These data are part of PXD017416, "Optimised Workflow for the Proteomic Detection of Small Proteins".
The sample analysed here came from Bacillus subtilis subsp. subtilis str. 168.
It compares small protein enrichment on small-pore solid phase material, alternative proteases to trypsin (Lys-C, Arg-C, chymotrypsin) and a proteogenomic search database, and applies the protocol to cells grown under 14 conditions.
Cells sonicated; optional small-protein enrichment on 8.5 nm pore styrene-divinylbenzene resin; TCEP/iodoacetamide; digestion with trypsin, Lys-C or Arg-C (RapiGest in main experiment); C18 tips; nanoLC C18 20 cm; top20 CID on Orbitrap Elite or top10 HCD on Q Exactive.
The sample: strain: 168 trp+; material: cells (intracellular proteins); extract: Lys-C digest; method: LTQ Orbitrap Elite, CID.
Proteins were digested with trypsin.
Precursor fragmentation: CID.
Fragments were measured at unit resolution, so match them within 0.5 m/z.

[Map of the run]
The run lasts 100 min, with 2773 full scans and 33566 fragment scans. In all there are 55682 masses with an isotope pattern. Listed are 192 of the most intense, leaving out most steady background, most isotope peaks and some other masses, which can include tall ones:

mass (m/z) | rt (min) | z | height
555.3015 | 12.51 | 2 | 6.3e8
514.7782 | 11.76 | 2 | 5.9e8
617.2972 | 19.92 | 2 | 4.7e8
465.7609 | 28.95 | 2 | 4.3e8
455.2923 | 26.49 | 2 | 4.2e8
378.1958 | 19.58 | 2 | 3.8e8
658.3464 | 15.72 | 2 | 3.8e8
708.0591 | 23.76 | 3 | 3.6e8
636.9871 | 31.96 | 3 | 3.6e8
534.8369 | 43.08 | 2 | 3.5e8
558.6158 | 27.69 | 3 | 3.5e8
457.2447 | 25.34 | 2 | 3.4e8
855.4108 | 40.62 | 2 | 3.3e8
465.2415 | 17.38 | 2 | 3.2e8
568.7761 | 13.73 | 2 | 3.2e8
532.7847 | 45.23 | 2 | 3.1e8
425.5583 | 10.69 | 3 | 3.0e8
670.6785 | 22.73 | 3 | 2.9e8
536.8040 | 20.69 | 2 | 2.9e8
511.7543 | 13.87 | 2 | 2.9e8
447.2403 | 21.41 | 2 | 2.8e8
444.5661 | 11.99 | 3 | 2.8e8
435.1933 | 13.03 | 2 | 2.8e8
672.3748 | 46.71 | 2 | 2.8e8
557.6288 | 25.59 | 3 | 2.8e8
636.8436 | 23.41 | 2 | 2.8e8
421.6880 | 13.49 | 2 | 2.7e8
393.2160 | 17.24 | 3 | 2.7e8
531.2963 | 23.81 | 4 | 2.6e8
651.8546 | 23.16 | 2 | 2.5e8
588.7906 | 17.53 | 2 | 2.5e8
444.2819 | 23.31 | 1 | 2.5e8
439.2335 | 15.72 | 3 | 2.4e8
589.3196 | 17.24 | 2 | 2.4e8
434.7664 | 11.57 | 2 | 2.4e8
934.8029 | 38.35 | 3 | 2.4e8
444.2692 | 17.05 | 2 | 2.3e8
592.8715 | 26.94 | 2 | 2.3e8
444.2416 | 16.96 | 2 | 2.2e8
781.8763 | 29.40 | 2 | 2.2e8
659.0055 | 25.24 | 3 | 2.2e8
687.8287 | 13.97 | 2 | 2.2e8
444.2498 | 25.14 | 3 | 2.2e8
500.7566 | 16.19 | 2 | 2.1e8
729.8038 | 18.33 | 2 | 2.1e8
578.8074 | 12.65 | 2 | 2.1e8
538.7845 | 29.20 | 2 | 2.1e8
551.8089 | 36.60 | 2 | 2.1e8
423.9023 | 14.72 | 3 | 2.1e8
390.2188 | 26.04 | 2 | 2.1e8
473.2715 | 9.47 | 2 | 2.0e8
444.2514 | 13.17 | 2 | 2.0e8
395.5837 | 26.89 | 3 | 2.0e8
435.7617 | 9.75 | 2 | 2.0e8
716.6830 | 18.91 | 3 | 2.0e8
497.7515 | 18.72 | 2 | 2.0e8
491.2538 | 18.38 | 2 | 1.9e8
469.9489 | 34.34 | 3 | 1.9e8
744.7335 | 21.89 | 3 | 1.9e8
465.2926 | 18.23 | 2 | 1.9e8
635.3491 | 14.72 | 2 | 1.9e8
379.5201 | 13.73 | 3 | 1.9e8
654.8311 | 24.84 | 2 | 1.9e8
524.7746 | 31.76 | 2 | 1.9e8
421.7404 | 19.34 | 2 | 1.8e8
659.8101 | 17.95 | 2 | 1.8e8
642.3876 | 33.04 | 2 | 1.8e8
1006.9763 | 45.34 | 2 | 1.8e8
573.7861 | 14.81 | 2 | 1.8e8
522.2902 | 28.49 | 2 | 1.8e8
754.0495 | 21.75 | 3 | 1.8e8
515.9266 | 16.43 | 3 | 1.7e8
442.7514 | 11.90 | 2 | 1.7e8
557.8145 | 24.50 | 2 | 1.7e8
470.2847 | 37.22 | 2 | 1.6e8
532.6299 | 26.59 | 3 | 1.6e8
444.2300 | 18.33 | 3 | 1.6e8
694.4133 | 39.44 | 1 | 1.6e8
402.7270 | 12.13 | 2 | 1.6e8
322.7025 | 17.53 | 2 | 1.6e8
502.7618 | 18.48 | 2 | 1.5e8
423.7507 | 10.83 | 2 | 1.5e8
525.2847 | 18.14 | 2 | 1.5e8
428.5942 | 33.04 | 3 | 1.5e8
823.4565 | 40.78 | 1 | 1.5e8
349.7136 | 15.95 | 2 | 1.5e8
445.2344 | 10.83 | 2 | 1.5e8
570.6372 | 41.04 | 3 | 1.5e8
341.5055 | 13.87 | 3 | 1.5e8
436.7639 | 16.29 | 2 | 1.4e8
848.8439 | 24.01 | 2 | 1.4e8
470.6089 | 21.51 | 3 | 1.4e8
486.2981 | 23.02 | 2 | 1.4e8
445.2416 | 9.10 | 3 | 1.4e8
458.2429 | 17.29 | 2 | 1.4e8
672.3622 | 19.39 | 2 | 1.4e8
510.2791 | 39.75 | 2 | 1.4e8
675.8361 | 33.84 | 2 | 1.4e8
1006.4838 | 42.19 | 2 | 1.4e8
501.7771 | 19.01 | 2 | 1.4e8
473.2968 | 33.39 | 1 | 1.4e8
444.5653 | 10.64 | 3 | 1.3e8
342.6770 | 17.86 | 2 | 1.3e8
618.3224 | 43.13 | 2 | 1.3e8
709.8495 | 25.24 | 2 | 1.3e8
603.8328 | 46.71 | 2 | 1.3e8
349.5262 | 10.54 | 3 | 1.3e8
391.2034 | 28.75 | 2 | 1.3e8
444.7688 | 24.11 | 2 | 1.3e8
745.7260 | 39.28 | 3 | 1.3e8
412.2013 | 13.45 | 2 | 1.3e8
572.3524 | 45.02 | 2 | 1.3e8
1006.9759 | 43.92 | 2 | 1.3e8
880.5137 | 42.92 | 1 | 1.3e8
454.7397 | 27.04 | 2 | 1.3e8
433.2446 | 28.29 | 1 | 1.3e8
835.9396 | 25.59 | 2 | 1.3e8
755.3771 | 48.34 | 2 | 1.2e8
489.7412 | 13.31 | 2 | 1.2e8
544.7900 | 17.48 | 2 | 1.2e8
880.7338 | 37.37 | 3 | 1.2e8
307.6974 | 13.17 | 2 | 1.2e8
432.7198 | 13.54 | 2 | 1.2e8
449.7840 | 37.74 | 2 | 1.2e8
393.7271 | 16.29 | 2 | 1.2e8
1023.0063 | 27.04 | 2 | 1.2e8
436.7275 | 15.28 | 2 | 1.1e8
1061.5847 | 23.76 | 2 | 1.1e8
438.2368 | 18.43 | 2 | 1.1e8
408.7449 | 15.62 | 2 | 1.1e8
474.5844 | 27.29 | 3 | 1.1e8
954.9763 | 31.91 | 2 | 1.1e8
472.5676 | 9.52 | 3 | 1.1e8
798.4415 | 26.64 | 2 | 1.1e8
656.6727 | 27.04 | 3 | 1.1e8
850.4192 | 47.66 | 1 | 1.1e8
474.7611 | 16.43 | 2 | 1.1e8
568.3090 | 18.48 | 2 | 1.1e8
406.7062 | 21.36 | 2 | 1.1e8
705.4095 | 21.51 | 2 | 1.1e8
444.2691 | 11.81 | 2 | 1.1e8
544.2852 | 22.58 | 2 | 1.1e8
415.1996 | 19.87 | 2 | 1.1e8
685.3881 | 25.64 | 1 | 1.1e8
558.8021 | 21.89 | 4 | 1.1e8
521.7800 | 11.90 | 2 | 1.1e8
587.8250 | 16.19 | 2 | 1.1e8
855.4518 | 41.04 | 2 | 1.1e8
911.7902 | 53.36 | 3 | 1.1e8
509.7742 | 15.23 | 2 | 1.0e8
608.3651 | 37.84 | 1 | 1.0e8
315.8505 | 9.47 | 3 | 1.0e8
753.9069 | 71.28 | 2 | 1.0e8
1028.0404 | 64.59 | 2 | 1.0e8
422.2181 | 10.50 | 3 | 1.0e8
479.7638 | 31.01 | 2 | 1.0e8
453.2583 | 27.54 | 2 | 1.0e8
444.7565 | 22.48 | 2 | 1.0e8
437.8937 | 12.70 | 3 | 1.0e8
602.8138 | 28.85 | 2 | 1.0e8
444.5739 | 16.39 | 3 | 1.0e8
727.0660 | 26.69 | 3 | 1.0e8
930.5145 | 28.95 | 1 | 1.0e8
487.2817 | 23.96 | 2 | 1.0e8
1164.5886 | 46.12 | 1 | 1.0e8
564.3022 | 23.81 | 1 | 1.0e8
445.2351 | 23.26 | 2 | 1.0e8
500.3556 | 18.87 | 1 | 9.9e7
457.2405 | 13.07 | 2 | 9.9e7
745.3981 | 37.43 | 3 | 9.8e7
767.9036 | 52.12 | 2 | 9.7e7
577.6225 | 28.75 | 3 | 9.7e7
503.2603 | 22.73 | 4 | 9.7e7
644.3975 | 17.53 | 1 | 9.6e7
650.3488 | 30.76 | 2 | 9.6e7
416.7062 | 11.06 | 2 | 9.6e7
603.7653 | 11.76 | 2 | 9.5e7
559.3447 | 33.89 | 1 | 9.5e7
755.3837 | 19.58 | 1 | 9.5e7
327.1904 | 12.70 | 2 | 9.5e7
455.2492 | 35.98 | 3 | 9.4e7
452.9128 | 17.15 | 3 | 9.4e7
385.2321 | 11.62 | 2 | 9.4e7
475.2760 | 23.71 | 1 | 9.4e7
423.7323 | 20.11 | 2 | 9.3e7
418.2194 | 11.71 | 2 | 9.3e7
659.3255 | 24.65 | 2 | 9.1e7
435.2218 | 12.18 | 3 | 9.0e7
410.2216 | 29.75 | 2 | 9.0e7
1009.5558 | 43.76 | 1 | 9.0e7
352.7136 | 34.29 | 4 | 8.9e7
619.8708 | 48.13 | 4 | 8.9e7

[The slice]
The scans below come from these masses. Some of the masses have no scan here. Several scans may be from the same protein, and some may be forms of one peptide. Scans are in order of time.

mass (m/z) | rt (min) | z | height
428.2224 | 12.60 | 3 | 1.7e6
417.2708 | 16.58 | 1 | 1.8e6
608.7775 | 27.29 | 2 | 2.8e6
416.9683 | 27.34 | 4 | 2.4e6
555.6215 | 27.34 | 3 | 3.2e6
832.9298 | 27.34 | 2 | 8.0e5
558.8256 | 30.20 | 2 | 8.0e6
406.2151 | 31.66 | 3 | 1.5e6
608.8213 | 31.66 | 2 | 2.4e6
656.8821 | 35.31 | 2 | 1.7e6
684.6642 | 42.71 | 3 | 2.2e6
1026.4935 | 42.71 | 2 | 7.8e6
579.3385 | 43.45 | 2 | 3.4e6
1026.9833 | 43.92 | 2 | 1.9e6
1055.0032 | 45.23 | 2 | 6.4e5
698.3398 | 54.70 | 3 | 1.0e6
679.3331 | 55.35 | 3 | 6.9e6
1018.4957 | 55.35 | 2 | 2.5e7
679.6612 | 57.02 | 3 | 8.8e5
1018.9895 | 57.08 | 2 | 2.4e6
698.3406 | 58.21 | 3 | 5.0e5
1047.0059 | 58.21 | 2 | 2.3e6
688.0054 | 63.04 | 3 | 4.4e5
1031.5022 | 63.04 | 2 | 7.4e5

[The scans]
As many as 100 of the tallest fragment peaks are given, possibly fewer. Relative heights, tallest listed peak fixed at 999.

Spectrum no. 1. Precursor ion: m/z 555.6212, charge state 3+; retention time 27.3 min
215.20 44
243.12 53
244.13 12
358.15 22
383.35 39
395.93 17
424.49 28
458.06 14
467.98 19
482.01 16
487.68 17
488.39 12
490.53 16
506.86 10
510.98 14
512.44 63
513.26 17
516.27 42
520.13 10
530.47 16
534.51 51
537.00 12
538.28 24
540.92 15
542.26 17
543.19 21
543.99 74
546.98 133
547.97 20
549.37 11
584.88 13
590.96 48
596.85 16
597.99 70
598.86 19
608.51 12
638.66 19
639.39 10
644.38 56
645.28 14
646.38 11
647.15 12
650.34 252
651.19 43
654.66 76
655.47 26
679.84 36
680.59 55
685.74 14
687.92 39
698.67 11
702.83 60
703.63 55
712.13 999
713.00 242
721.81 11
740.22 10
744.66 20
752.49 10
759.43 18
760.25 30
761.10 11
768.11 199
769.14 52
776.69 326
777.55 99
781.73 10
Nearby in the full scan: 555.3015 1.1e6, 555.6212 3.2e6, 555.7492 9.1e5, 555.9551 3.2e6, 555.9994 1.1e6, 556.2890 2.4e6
Candidate sequences:
1. IEDLTYLHRM[Oxidation]VMK, 0.50
2. IEDLTYLHRMVM[Oxidation]K, 0.45
Localization is not certain.
Peaks accounted for, taking the likeliest candidate: y11++ = 712.13 | y12++ = 776.69 | y8++ = 546.98 | y9++ = 597.99 | b2 = 243.12 | a2 = 215.20 | b3 = 358.15

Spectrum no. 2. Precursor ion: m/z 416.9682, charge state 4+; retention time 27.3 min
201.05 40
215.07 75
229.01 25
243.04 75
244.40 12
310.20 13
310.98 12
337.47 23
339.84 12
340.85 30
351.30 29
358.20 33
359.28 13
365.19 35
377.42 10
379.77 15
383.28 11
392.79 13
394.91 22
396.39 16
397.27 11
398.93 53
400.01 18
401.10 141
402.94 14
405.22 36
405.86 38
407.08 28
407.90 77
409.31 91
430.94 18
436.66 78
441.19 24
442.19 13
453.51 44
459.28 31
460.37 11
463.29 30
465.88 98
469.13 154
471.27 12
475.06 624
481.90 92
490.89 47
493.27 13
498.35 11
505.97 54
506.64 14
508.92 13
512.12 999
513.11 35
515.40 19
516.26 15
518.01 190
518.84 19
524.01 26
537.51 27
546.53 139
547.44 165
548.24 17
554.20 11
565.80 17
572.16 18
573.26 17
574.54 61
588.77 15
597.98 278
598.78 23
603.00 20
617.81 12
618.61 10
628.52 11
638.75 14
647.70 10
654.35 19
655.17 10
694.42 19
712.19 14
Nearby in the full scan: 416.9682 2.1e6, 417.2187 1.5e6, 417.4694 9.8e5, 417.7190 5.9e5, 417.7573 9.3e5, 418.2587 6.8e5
Candidate sequences:
1. IEDLTYLHRM[Oxidation]VMK, 0.80
2. IEDLTYLHRMVM[Oxidation]K, 0.15
Localization is not certain.
Peaks accounted for, taking the likeliest candidate: y12-H2O+++ = 512.12 | y11+++ = 475.06 | y9++ = 597.98 | y12+++ = 518.01 | y8++ = 547.44 | y11-H2O+++ = 469.13 | y7++ = 465.88 | y6++ = 409.31 | a2 = 215.07 | b2 = 243.04 | b3 = 358.20

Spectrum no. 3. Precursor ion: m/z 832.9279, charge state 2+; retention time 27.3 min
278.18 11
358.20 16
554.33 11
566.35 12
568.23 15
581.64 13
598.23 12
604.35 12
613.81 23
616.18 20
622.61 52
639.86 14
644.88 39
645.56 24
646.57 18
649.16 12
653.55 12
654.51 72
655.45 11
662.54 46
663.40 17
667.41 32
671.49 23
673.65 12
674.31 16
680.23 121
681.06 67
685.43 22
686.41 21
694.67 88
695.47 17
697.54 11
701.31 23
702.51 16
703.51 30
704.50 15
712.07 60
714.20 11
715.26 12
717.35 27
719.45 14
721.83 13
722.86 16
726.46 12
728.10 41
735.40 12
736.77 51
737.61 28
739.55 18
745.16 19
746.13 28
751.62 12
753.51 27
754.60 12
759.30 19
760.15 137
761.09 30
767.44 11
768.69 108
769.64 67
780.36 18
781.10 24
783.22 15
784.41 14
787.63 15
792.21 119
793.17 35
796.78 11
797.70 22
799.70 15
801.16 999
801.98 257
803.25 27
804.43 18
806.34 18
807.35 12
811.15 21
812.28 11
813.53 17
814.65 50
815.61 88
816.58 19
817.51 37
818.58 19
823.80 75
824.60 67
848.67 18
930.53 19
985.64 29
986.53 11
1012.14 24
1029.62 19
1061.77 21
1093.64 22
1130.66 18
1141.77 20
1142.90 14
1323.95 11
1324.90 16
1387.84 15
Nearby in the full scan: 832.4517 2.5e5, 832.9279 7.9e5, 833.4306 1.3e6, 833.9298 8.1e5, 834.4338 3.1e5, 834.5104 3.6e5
Candidate sequences:
1. IEDLTYLHRM[Oxidation]VMK, 0.90
2. IEDLTYLHRMVM[Oxidation]K, 0.05
Localization is not certain.
Peaks accounted for, taking the likeliest candidate: b12++ = 760.15 | y5 = 680.23 | b11++ = 694.67 | y10++ = 654.51 | y5 isotope = 681.06 | y11++ = 712.07 | y6 = 817.51 | b8 = 985.64 | b6-H2O = 717.35 | y8 = 1093.64 | y6 isotope = 818.58 | b8 isotope = 986.53

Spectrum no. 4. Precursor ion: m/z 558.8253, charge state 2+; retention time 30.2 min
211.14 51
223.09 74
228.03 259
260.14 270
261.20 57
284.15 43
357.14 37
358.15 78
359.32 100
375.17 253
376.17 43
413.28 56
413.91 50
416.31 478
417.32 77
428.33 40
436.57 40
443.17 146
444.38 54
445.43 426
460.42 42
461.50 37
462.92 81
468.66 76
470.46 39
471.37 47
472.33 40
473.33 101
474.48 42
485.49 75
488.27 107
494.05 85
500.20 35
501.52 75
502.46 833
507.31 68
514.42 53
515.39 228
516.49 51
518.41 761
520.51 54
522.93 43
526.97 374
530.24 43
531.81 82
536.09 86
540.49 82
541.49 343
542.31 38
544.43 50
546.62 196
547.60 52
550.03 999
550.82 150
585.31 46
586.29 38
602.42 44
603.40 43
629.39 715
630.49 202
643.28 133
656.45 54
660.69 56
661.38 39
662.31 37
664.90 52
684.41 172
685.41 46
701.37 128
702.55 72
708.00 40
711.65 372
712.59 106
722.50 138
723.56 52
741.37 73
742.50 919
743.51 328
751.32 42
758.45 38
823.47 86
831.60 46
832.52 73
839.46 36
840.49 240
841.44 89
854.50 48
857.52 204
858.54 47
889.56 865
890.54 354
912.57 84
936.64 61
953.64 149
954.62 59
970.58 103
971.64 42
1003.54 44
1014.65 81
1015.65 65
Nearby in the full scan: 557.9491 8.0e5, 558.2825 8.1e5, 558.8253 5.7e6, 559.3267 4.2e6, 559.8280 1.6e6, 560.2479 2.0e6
Candidate sequences:
1. LNM[Oxidation]LNVGVIK, 0.99
Peaks accounted for: p-H2O++ = 550.03 | y7 = 742.50 | y8 = 889.56 | y9++ = 502.46 | y6 = 629.39 | y4 = 416.31 | y8++ = 445.43 | y8 isotope = 890.54 | y7 isotope = 743.51 | y2 = 260.14 | b2 = 228.03 | b3 = 375.17 | b8-NH3 = 840.49 | y5 = 515.39 | b8 = 857.52 | y6 isotope = 630.49 | b6-NH3 = 684.41 | b6 = 701.37 | b4 = 488.27 | b9 = 970.58 | y3 = 359.32 | b8-NH3 isotope = 841.44 | b3-NH3 = 358.15 | y4 isotope = 417.32 | b7-NH3 = 741.37 | b6 isotope = 702.55 | b2-NH3 = 211.14 | y5 isotope = 516.49 | b8 isotope = 858.54 | b6-NH3 isotope = 685.41 | b5-NH3 = 585.31 | b5 = 602.42 | y9 = 1003.54 | b3 isotope = 376.17 | b9 isotope = 971.64 | b7 = 758.45 | b3-H2O = 357.14 | b8-H2O = 839.46

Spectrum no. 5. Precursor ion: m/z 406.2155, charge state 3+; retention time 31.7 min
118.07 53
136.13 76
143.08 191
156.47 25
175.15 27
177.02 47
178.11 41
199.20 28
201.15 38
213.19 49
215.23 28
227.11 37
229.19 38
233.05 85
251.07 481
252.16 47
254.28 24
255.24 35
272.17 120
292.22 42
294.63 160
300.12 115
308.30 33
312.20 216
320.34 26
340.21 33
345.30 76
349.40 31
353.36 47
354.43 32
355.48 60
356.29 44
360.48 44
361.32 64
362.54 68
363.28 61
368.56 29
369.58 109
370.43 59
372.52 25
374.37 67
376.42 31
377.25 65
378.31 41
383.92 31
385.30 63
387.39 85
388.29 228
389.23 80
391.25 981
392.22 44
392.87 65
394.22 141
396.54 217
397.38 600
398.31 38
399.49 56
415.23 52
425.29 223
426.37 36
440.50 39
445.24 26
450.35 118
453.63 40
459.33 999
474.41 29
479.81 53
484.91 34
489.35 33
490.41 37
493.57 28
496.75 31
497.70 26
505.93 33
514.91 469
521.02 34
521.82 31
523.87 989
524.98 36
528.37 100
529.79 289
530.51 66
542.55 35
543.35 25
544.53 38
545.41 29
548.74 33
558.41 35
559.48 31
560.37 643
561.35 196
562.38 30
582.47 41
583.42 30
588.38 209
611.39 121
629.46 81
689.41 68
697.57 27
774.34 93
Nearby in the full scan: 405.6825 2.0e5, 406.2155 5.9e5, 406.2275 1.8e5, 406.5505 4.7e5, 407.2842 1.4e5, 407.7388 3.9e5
Candidate sequences:
1. [Carbamidomethyl]-IEDLTYLHR, 0.85
Peaks accounted for: y7++ = 459.33 | y8++ = 523.87 | y8-H2O++ = 514.91 | y3 = 425.29 | y2 = 312.20 | y4 = 588.38 | a1 = 143.08 | y4++ = 294.63 | a2 = 272.17 | y7-H2O++ = 450.35 | b2 = 300.12 | b4 = 528.37 | b5 = 629.46 | imm. Y = 136.13 | y5 = 689.41 | b3 = 415.23 | y3 isotope = 426.37 | y1 = 175.15

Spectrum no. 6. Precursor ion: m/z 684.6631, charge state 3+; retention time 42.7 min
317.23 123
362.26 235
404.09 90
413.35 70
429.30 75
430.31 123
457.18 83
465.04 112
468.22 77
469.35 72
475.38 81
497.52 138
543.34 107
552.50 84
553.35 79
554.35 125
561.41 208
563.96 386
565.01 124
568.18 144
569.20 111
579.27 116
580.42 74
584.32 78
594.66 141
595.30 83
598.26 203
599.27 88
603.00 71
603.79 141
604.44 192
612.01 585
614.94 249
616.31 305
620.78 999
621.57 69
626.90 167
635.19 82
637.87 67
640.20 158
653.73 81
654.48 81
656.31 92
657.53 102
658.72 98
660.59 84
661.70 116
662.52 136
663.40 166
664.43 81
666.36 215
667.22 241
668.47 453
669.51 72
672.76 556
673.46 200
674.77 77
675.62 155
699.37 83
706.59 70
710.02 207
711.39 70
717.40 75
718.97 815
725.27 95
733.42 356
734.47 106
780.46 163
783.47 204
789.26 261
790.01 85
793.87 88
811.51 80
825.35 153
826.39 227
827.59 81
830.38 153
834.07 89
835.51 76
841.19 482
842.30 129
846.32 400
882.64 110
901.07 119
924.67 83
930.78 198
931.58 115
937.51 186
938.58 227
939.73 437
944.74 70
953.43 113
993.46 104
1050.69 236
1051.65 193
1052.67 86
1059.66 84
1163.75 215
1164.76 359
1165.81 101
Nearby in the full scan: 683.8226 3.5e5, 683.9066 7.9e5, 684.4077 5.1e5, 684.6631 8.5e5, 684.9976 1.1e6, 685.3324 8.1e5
Candidate sequences:
1. SSPNTETLTQM[Oxidation]IEEISQK, 0.99
Peaks accounted for: y12++ = 718.97 | y10++ = 612.01 | y11++ = 668.47 | y16++ = 939.73 | y7 or b15++ = 846.32 | y6 = 733.42 | b6 = 616.31 | y3 = 362.26 | y9++ = 561.41 | y13++ = 783.47 | b6-H2O = 598.26 | y5 = 604.44 | b8 = 830.38 | b11++ = 603.79 | b17++ = 953.43 | y6 isotope = 734.47 | y8 = 993.46 | y14++ = 834.07 | b6-H2O isotope = 599.27 | b10 = 1059.66 | b12++ = 660.59 | b7-H2O = 699.37 | y4 = 475.38 | b7 = 717.40 | y10-H2O++ = 603.00 | b17-H2O++ = 944.74

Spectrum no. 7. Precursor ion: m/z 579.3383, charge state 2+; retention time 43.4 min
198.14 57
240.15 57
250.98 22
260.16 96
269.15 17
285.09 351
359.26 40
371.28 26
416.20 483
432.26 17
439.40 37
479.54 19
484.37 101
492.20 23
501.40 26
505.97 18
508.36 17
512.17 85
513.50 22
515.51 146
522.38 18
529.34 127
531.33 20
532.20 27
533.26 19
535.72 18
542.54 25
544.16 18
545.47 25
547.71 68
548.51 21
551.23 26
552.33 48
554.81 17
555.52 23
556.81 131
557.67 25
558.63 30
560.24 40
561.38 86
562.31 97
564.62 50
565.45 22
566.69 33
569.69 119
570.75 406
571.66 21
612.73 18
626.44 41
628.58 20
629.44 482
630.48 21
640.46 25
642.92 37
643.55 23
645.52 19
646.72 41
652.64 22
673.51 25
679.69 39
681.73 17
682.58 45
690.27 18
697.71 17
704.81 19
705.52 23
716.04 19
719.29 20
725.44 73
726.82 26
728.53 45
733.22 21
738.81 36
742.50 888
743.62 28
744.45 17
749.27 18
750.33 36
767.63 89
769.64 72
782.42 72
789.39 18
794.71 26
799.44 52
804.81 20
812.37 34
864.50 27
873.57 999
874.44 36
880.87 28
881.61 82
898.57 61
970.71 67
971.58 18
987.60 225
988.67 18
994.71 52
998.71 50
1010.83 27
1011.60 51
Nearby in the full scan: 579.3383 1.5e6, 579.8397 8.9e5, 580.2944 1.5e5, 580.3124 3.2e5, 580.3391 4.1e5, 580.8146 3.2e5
Relative to scan 4, the neutral mass is about 41.03 Da heavier. Recurring here: scan 4's y2, y3, y5, y6 and y7. Shifted by that mass: scan 4's b3 to 416.20, b4 to 529.34, b7 to 799.44, b8 to 898.57, b9 to 1011.60.
Candidate sequences:
1. [Carbamidomethyl]-LNMLNVGVIK, 0.60
Peaks accounted for: y8 = 873.57 | y7 = 742.50 | b3 = 416.20 | y6 = 629.44 | p-H2O++ = 570.75 | b2 = 285.09 | y9 = 987.60 | y5 = 515.51 | b4 = 529.34 | y2 = 260.16 | b4-NH3 = 512.17 | b8-NH3 = 881.61 | b7-NH3 = 782.42 | b8 = 898.57 | b7 = 799.44 | b9 = 1011.60 | y3 = 359.26 | y8 isotope = 874.44 | y7 isotope = 743.62 | a4 = 501.40 | y6 isotope = 630.48 | y9 isotope = 988.67

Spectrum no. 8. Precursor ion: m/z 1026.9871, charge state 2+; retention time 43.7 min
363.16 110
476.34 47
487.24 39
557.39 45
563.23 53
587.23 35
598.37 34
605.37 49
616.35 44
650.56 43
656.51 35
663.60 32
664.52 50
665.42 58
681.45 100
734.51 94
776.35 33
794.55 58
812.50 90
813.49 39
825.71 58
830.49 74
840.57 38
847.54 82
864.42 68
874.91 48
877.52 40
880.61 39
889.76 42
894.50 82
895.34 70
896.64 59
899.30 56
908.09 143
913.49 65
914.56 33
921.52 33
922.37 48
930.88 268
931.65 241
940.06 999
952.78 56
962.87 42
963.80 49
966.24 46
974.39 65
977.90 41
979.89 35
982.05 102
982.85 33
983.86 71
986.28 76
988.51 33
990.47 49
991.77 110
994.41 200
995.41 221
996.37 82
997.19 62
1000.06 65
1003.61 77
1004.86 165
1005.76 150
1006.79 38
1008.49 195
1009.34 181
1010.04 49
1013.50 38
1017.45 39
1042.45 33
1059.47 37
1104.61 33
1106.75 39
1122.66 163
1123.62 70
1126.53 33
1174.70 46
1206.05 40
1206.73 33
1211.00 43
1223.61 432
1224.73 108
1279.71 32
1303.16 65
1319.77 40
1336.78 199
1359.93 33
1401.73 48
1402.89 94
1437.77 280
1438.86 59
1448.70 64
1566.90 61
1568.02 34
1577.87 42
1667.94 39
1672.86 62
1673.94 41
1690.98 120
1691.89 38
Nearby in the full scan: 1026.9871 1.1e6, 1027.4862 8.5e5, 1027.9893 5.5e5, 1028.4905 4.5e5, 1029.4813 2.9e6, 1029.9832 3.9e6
Compared with scan 6, this peptide measures about 0.99 Da heavier. The peaks in common include scan 6's b6, b10 and y16++.
Candidate sequences:
1. SSPNTETLTQM[Oxidation]IEEISQ[Deamidated]K, 0.95
Peaks accounted for: y16++ = 940.06 | y10 = 1223.61 | y12 = 1437.77 | y8 = 994.41 | y11 = 1336.78 | y9 = 1122.66 | b15 = 1690.98 | y3 = 363.16 | y10 isotope = 1224.73 | y6 = 734.51 | b8-H2O = 812.50 | y7 = 847.54 | y9 isotope = 1123.62 | b9-H2O = 913.49 | b13 = 1448.70 | b15-H2O = 1672.86 | y13 = 1566.90 | y12 isotope = 1438.86 | y5 = 605.37 | y4 = 476.34 | b6 = 616.35 | b14 = 1577.87 | b5 = 487.24 | y14 = 1667.94 | b15 isotope = 1691.89 | b10 = 1059.47 | y13 isotope = 1568.02 | b6-H2O = 598.37 | y9-H2O = 1104.61

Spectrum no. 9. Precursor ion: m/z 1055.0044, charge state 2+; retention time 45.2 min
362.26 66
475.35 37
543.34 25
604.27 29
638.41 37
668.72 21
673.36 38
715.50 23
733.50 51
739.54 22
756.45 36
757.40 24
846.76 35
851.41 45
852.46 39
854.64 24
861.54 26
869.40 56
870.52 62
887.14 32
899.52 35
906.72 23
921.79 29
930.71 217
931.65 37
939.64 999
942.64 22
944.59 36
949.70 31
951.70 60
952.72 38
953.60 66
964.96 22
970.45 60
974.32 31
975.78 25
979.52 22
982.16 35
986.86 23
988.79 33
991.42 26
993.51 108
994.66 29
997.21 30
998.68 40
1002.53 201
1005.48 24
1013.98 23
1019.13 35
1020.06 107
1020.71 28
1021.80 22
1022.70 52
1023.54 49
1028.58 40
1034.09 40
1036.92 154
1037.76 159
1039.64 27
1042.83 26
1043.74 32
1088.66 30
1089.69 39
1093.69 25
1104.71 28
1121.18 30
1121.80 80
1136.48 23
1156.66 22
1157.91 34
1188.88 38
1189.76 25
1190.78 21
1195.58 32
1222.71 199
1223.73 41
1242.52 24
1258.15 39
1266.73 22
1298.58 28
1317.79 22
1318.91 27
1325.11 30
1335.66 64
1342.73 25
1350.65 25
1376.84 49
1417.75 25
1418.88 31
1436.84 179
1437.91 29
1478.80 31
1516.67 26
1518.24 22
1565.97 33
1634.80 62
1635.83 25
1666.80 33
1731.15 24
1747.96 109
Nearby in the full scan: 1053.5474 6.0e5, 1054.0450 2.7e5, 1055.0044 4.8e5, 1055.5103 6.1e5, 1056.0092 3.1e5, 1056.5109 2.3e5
Against scan 6, this peptide measures about 57.03 Da heavier. Recurring here: scan 6's y3, y4, y6, y8 and y16++. Shifted by that mass: that scan's b6 to 673.36.
Candidate sequences:
1. [Carbamidomethyl]-SSPNTETLTQM[Oxidation]IEEISQK, 0.70
Peaks accounted for: y16++ = 939.64 | y16-H2O++ = 930.71 | y10 = 1222.71 | y12 = 1436.84 | b15 = 1747.96 | y8 = 993.51 | y9 = 1121.80 | y3 = 362.26 | b8-NH3 = 870.52 | b14 = 1634.80 | b9-H2O = 970.45 | y6 = 733.50 | b12 = 1376.84 | y10 isotope = 1223.73 | b6 = 673.36 | y4 = 475.35 | b7-H2O = 756.45 | y13 = 1565.97 | y12-H2O = 1418.88 | a10 = 1088.66 | y12 isotope = 1437.91 | y8 isotope = 994.66 | y9-NH3 = 1104.71 | b14 isotope = 1635.83 | y6-H2O = 715.50 | y11-H2O = 1317.79

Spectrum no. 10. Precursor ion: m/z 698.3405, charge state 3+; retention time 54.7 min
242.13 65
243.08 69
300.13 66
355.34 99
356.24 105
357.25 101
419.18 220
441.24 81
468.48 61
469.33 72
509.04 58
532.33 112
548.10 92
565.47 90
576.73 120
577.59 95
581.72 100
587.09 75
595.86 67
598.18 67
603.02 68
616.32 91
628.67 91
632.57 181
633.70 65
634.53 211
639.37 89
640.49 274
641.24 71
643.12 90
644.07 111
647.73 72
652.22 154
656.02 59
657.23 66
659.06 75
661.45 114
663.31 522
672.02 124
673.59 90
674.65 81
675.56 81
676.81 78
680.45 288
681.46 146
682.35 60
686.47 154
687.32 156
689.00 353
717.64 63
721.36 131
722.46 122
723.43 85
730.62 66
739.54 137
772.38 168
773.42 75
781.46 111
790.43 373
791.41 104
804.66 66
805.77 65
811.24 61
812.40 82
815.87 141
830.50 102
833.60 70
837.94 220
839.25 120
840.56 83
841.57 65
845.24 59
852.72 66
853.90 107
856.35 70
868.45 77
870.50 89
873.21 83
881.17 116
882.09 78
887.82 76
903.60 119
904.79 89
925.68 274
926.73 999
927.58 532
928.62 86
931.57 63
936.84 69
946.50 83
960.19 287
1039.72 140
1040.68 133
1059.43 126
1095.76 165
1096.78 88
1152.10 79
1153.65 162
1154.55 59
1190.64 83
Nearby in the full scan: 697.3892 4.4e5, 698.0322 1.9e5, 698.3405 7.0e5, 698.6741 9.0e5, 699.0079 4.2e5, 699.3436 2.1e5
Candidate sequences: no peptide assigned

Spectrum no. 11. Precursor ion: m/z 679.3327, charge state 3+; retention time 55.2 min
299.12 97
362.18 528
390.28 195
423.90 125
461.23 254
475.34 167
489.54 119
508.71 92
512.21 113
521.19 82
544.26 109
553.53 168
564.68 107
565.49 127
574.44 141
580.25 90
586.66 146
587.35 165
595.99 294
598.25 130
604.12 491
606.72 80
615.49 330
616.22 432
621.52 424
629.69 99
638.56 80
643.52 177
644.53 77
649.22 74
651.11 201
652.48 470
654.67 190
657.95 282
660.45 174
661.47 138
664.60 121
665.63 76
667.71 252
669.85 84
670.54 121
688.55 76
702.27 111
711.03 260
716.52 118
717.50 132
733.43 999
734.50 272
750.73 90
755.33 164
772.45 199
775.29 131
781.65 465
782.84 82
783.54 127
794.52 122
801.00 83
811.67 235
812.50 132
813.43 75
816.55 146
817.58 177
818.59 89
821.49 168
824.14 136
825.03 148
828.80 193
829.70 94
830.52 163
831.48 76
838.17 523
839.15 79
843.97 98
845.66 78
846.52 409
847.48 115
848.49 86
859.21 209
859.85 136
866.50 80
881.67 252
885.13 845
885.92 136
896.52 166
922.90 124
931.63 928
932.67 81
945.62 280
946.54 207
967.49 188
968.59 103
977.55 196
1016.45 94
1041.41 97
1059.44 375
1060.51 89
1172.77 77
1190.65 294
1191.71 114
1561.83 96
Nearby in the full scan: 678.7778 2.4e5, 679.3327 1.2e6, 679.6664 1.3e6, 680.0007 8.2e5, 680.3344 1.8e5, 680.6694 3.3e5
Compared with scan 6, this peptide measures about 15.99 Da lighter. Shared peaks include that scan's b6, b8, b10, y3, y4 and y6. Shifted by that mass, divided by the ion's charge: that scan's b11++ to 595.99, b12++ to 652.48, b17++ to 945.62, y8 to 977.55, y9++ to 553.53.
Candidate sequences:
1. SSPNTETLTQMIEEISQK, 0.99
Peaks accounted for: y6 = 733.43 | y16++ = 931.63 | y3 = 362.18 | b15++ = 838.17 | y10++ or y5 = 604.12 | b12++ = 652.48 | b14++ = 781.65 | b6 = 616.22 | y7 = 846.52 | b10 = 1059.44 | b11++ = 595.99 | b11 = 1190.65 | b17++ = 945.62 | y6 isotope = 734.50 | y12++ = 711.03 | b16++ = 881.67 | y8 = 977.55 | b12-H2O++ = 643.52 | y11++ = 660.45 | y9++ = 553.53 | y4 = 475.34 | b8 = 830.52 | y13++ = 775.29 | b6-H2O = 598.25 | y7++ = 423.90 | y7 isotope = 847.48 | b11 isotope = 1191.71 | b14 = 1561.83 | b10 isotope = 1060.51 | b8 isotope = 831.48

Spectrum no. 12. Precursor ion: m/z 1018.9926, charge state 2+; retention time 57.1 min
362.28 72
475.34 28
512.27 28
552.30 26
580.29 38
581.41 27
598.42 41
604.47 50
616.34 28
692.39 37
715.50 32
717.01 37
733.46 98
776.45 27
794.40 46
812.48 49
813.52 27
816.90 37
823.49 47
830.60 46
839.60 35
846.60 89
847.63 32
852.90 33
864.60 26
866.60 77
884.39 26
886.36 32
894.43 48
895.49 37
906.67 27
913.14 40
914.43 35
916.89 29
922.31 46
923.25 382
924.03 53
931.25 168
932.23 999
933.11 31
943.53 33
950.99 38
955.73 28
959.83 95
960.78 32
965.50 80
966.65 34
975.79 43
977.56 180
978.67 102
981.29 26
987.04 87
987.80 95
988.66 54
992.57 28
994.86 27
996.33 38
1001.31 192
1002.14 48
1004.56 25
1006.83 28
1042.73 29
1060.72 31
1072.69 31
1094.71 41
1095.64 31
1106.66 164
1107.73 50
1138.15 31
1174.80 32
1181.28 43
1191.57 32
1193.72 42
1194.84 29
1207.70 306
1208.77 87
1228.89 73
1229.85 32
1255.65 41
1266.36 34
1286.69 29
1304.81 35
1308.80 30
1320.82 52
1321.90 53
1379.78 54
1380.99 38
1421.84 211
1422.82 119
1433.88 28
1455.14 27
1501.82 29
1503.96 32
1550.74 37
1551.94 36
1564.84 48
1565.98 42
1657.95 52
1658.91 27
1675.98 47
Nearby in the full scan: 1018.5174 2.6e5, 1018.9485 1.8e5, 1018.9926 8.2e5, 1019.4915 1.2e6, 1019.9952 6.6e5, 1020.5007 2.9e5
Compared with scan 11, the neutral mass is about 0.99 Da heavier. Shared peaks include scan 11's b6, b8, y3, y4, y6, y7 and y8.
Candidate sequences:
1. SSPNTETLTQ[Deamidated]MIEEISQK, 0.99
Peaks accounted for: y16++ = 932.23 | y16-H2O++ = 923.25 | y10 = 1207.70 | y12 = 1421.84 | y8 = 977.56 | y9 = 1106.66 | y12 isotope = 1422.82 | y8 isotope = 978.67 | y6 = 733.46 | y7 = 846.60 | y10 isotope = 1208.77 | y3 = 362.28 | y11 isotope = 1321.90 | y11 = 1320.82 | b15-H2O = 1657.95 | y5 = 604.47 | y9 isotope = 1107.73 | b8-H2O = 812.48 | b15 = 1675.98 | b8 = 830.60 | b6-H2O = 598.42 | b12 = 1304.81 | b9-NH3 = 914.43 | b11 = 1191.57 | y6-H2O = 715.50 | y7 isotope = 847.63 | b10 = 1060.72 | b12-H2O = 1286.69 | b6 = 616.34 | b13 = 1433.88 | y4 = 475.34

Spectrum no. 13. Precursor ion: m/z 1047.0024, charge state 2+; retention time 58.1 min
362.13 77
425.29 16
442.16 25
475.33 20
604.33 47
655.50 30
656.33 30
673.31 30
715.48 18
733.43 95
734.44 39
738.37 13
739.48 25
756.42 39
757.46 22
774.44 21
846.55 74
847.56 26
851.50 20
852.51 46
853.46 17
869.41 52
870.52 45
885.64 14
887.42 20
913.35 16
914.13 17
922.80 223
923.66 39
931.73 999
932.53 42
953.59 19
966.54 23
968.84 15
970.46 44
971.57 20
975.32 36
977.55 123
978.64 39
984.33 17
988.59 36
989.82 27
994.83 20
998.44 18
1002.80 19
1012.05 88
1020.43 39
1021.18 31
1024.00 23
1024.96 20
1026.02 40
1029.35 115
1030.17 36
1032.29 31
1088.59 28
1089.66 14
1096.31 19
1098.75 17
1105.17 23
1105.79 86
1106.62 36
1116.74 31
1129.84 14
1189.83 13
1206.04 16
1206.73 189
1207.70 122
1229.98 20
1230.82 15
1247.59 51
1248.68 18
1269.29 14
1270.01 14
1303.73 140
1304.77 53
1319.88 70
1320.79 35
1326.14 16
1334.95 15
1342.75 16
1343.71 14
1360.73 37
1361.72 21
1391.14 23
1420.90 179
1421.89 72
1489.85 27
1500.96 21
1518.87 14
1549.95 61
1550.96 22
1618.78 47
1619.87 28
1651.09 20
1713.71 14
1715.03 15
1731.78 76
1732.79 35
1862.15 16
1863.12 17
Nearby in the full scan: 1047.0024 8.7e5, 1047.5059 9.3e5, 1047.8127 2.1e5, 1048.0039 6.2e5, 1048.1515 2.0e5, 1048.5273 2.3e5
Relative to scan 11, the neutral mass is about 57.01 Da heavier. Shared peaks include scan 11's y3, y6, y7, y8 and y16++. Shifted by that mass: that scan's b6 to 673.31, b8 to 887.42, b10 to 1116.74, b11 to 1247.59, b14 to 1618.78.
Candidate sequences:
1. [Carbamidomethyl]-SSPNTETLTQMIEEISQK, 0.75
Peaks accounted for: y16++ = 931.73 | y16-H2O++ = 922.80 | y10 = 1206.73 | y12 = 1420.90 | y8 = 977.55 | y10 isotope = 1207.70 | y6 = 733.43 | y9 = 1105.79 | y3 = 362.13 | b15 = 1731.78 | y7 = 846.55 | y12 isotope = 1421.89 | y11 = 1319.88 | y13 = 1549.95 | b8-H2O = 869.41 | b11 = 1247.59 | b14 = 1618.78 | y5 = 604.33 | b9-H2O = 970.46 | y6 isotope = 734.44 | y8 isotope = 978.64 | b7-H2O = 756.42 | b12 = 1360.73 | y9 isotope = 1106.62 | b9 = 988.59 | b15 isotope = 1732.79 | y11 isotope = 1320.79 | b10 = 1116.74 | b6-NH3 = 656.33 | b6-H2O = 655.50 | b6 = 673.31 | b14 isotope = 1619.87 | b13 = 1489.85 | y7 isotope = 847.56 | y13 isotope = 1550.96 | b12 isotope = 1361.72 | b7 = 774.44 | b8 = 887.42 | b11 isotope = 1248.68

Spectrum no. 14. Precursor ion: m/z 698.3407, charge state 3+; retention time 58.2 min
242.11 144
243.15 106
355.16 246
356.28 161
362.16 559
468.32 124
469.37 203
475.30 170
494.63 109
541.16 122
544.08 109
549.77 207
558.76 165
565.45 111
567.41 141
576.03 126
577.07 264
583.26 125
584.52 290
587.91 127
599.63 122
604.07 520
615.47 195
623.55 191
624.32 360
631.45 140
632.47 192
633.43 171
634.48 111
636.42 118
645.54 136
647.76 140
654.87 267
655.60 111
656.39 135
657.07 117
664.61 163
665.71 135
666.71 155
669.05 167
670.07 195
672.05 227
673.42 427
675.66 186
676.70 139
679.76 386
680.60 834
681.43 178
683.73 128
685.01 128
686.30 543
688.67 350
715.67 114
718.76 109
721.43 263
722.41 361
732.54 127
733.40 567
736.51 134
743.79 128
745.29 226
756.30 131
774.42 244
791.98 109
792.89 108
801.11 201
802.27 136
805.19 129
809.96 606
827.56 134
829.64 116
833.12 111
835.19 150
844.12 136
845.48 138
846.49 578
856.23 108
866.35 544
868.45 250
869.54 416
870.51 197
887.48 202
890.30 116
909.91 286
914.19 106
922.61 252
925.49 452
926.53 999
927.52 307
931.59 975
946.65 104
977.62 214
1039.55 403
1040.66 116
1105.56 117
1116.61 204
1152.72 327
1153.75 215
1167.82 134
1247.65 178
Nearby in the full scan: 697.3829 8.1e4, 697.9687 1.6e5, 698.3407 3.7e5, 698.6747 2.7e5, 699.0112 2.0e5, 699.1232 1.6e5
Compared with scan 11, this peptide measures about 57.02 Da heavier. Shared peaks include scan 11's y3, y4, y6, y7, y8 and y16++. Shifted by that mass, divided by the ion's charge: that scan's b6 to 673.42, b8 to 887.48, b10 to 1116.61, b11 to 1247.65, b11++ to 624.32.
Candidate sequences:
1. [Carbamidomethyl]-SSPNTETLTQMIEEISQK, 0.60
2. SSPNTE[Carbamidomethyl]TLTQMIEEISQK, 0.10
Localization is not certain.
Peaks accounted for, taking the likeliest candidate: y16++ = 931.59 | b14++ = 809.96 | y7 = 846.49 | y6 = 733.40 | y3 = 362.16 | b15++ = 866.35 | y10++ = 604.07 | b6 = 673.42 | b11++ = 624.32 | b16++ = 909.91 | b7 = 774.42 | b13++ = 745.29 | y8 = 977.62 | b10 = 1116.61 | b8 = 887.48 | b11 = 1247.65 | y4 = 475.30 | b10++ = 558.76 | b7-H2O = 756.30 | y9 = 1105.56

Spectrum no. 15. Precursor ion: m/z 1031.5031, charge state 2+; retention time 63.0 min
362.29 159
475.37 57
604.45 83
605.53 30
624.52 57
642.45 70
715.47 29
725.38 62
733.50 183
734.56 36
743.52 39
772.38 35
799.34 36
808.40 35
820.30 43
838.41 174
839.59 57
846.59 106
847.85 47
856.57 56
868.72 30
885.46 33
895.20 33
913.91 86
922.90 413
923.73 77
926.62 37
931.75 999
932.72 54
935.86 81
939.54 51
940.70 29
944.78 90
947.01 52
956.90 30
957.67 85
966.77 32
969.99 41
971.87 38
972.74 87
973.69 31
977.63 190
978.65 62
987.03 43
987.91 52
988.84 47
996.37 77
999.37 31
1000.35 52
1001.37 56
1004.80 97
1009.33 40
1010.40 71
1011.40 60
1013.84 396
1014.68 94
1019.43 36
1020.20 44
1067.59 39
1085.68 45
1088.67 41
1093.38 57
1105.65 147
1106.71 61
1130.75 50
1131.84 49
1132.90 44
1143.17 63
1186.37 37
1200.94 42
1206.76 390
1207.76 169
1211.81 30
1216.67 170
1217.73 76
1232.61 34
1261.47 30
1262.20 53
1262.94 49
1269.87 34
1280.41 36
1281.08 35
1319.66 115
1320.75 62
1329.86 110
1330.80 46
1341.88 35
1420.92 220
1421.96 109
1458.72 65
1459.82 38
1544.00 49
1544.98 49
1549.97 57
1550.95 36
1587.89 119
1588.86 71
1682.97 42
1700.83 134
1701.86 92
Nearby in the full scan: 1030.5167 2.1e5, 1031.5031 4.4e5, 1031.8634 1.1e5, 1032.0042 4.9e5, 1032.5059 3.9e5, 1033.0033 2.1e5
Against scan 11, the neutral mass is about 26.02 Da heavier. Shared peaks include scan 11's y3, y4, y6, y7, y8 and y16++. Moved by the same mass: scan 11's b6 to 642.45, b8 to 856.57, b10 to 1085.68, b11 to 1216.67, b14 to 1587.89.
Candidate sequences:
1. [Delta:H(2)C(2)]-SSPNTETLTQMIEEISQK, 0.70
Peaks accounted for: y16++ = 931.75 | y16-H2O++ = 922.90 | y10 = 1206.76 | y12 = 1420.92 | y8 = 977.63 | y6 = 733.50 | b8-H2O = 838.41 | b11 = 1216.67 | y10 isotope = 1207.76 | y3 = 362.29 | y9 = 1105.65 | b15 = 1700.83 | b14 = 1587.89 | y11 = 1319.66 | b12 = 1329.86 | y12 isotope = 1421.96 | y7 = 846.59 | b15 isotope = 1701.86 | b9 = 957.67 | y5 = 604.45 | b11 isotope = 1217.73 | b14 isotope = 1588.86 | b6 = 642.45 | b13 = 1458.72 | b7-H2O = 725.38 | y11 isotope = 1320.75 | y8 isotope = 978.65 | y9 isotope = 1106.71 | b6-H2O = 624.52 | y13 = 1549.97 | y4 = 475.37 | b8 = 856.57 | b9-H2O = 939.54 | b12 isotope = 1330.80 | b10 = 1085.68 | b15-H2O = 1682.97 | y9-NH3 = 1088.67 | b10-H2O = 1067.59 | b7 = 743.52 | b13 isotope = 1459.82 | y13 isotope = 1550.95 | y6 isotope = 734.56 | y5 isotope = 605.53 | b9-H2O isotope = 940.70

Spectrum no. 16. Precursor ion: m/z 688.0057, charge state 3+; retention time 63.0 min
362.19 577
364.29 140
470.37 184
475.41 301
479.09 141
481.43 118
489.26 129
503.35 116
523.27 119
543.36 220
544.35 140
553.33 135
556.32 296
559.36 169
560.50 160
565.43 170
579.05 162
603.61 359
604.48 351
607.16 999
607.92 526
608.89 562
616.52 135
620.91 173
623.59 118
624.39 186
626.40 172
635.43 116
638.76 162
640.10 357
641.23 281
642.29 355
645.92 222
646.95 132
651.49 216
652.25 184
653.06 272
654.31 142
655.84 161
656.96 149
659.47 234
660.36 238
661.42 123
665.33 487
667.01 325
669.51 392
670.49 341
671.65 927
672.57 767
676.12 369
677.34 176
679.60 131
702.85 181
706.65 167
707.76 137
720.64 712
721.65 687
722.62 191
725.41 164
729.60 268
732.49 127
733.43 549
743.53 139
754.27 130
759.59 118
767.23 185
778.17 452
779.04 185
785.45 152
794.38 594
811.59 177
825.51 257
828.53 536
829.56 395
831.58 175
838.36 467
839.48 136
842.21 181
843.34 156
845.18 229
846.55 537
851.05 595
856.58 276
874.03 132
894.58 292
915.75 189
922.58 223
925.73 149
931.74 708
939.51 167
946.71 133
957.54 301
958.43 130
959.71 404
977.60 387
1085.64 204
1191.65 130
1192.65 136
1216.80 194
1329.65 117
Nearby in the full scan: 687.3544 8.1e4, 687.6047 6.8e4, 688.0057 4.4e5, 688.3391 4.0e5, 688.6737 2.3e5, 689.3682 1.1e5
Compared with scan 11, the neutral mass is about 26.02 Da heavier. The peaks in common include scan 11's y3, y4, y6, y7, y8, y9++, y11++ and y16++. Moved by the same mass, divided by the ion's charge: that scan's b6 to 642.29, b10 to 1085.64, b11++ to 608.89, b12++ to 665.33, b14++ to 794.38.
Candidate sequences:
1. [Delta:H(2)C(2)]-SSPNTETLTQMIEEISQK, 0.60
Peaks accounted for: y16++ = 931.74 | b15++ = 851.05 | b14++ = 794.38 | y3 = 362.19 | b11++ = 608.89 | y6 = 733.43 | y7 = 846.55 | b12++ = 665.33 | y8 = 977.60 | b6 = 642.29 | y4 = 475.41 | b9 = 957.54 | b16++ = 894.58 | y11++ = 660.36 | b10++ = 543.36 | b10 = 1085.64 | b9-H2O = 939.51 | b7-H2O = 725.41 | y9++ = 553.33 | b9 isotope = 958.43 | b12 = 1329.65

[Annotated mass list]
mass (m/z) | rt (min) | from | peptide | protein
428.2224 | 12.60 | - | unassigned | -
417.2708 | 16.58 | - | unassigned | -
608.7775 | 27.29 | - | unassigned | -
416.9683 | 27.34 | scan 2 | IEDLTYLHRM[Oxidation]VMK (site uncertain) | yfkK
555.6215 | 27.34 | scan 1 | IEDLTYLHRM[Oxidation]VMK (site uncertain) | yfkK
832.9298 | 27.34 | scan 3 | IEDLTYLHRM[Oxidation]VMK (site uncertain) | yfkK
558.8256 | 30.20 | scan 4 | LNM[Oxidation]LNVGVIK | yfkK
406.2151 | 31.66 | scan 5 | [Carbamidomethyl]-IEDLTYLHR | yfkK
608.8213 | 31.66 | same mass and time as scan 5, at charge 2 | [Carbamidomethyl]-IEDLTYLHR | yfkK
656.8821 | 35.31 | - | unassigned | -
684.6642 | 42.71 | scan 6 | SSPNTETLTQM[Oxidation]IEEISQK | yfkK
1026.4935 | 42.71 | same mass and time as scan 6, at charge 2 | SSPNTETLTQM[Oxidation]IEEISQK | yfkK
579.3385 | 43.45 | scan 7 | [Carbamidomethyl]-LNMLNVGVIK (uncertain) | yfkK, if the peptide is right
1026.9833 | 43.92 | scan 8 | SSPNTETLTQM[Oxidation]IEEISQ[Deamidated]K | yfkK
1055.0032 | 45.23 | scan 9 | [Carbamidomethyl]-SSPNTETLTQM[Oxidation]IEEISQK (uncertain) | yfkK, if the peptide is right
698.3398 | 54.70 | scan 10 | unassigned | -
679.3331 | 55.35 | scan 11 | SSPNTETLTQMIEEISQK | yfkK
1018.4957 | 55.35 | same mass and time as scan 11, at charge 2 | SSPNTETLTQMIEEISQK | yfkK
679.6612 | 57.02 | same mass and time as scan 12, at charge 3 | SSPNTETLTQ[Deamidated]MIEEISQK | yfkK
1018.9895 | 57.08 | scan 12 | SSPNTETLTQ[Deamidated]MIEEISQK | yfkK
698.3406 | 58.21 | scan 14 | [Carbamidomethyl]-SSPNTETLTQMIEEISQK (uncertain) | yfkK, if the peptide is right
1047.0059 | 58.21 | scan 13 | [Carbamidomethyl]-SSPNTETLTQMIEEISQK (uncertain) | yfkK, if the peptide is right
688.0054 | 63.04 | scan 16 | [Delta:H(2)C(2)]-SSPNTETLTQMIEEISQK (uncertain) | yfkK, if the peptide is right
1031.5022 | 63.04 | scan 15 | [Delta:H(2)C(2)]-SSPNTETLTQMIEEISQK (uncertain) | yfkK, if the peptide is right

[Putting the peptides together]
- Scans 1, 2, 3, 4, 5, 6, 8, 11 and 12: 4 peptides of UPF0435 protein YfkK (yfkK, O35019). These scans cover residues 2-29 and 38-50 of its 71 residues. Scans 7, 9, 13, 14, 15 and 16 may belong here too.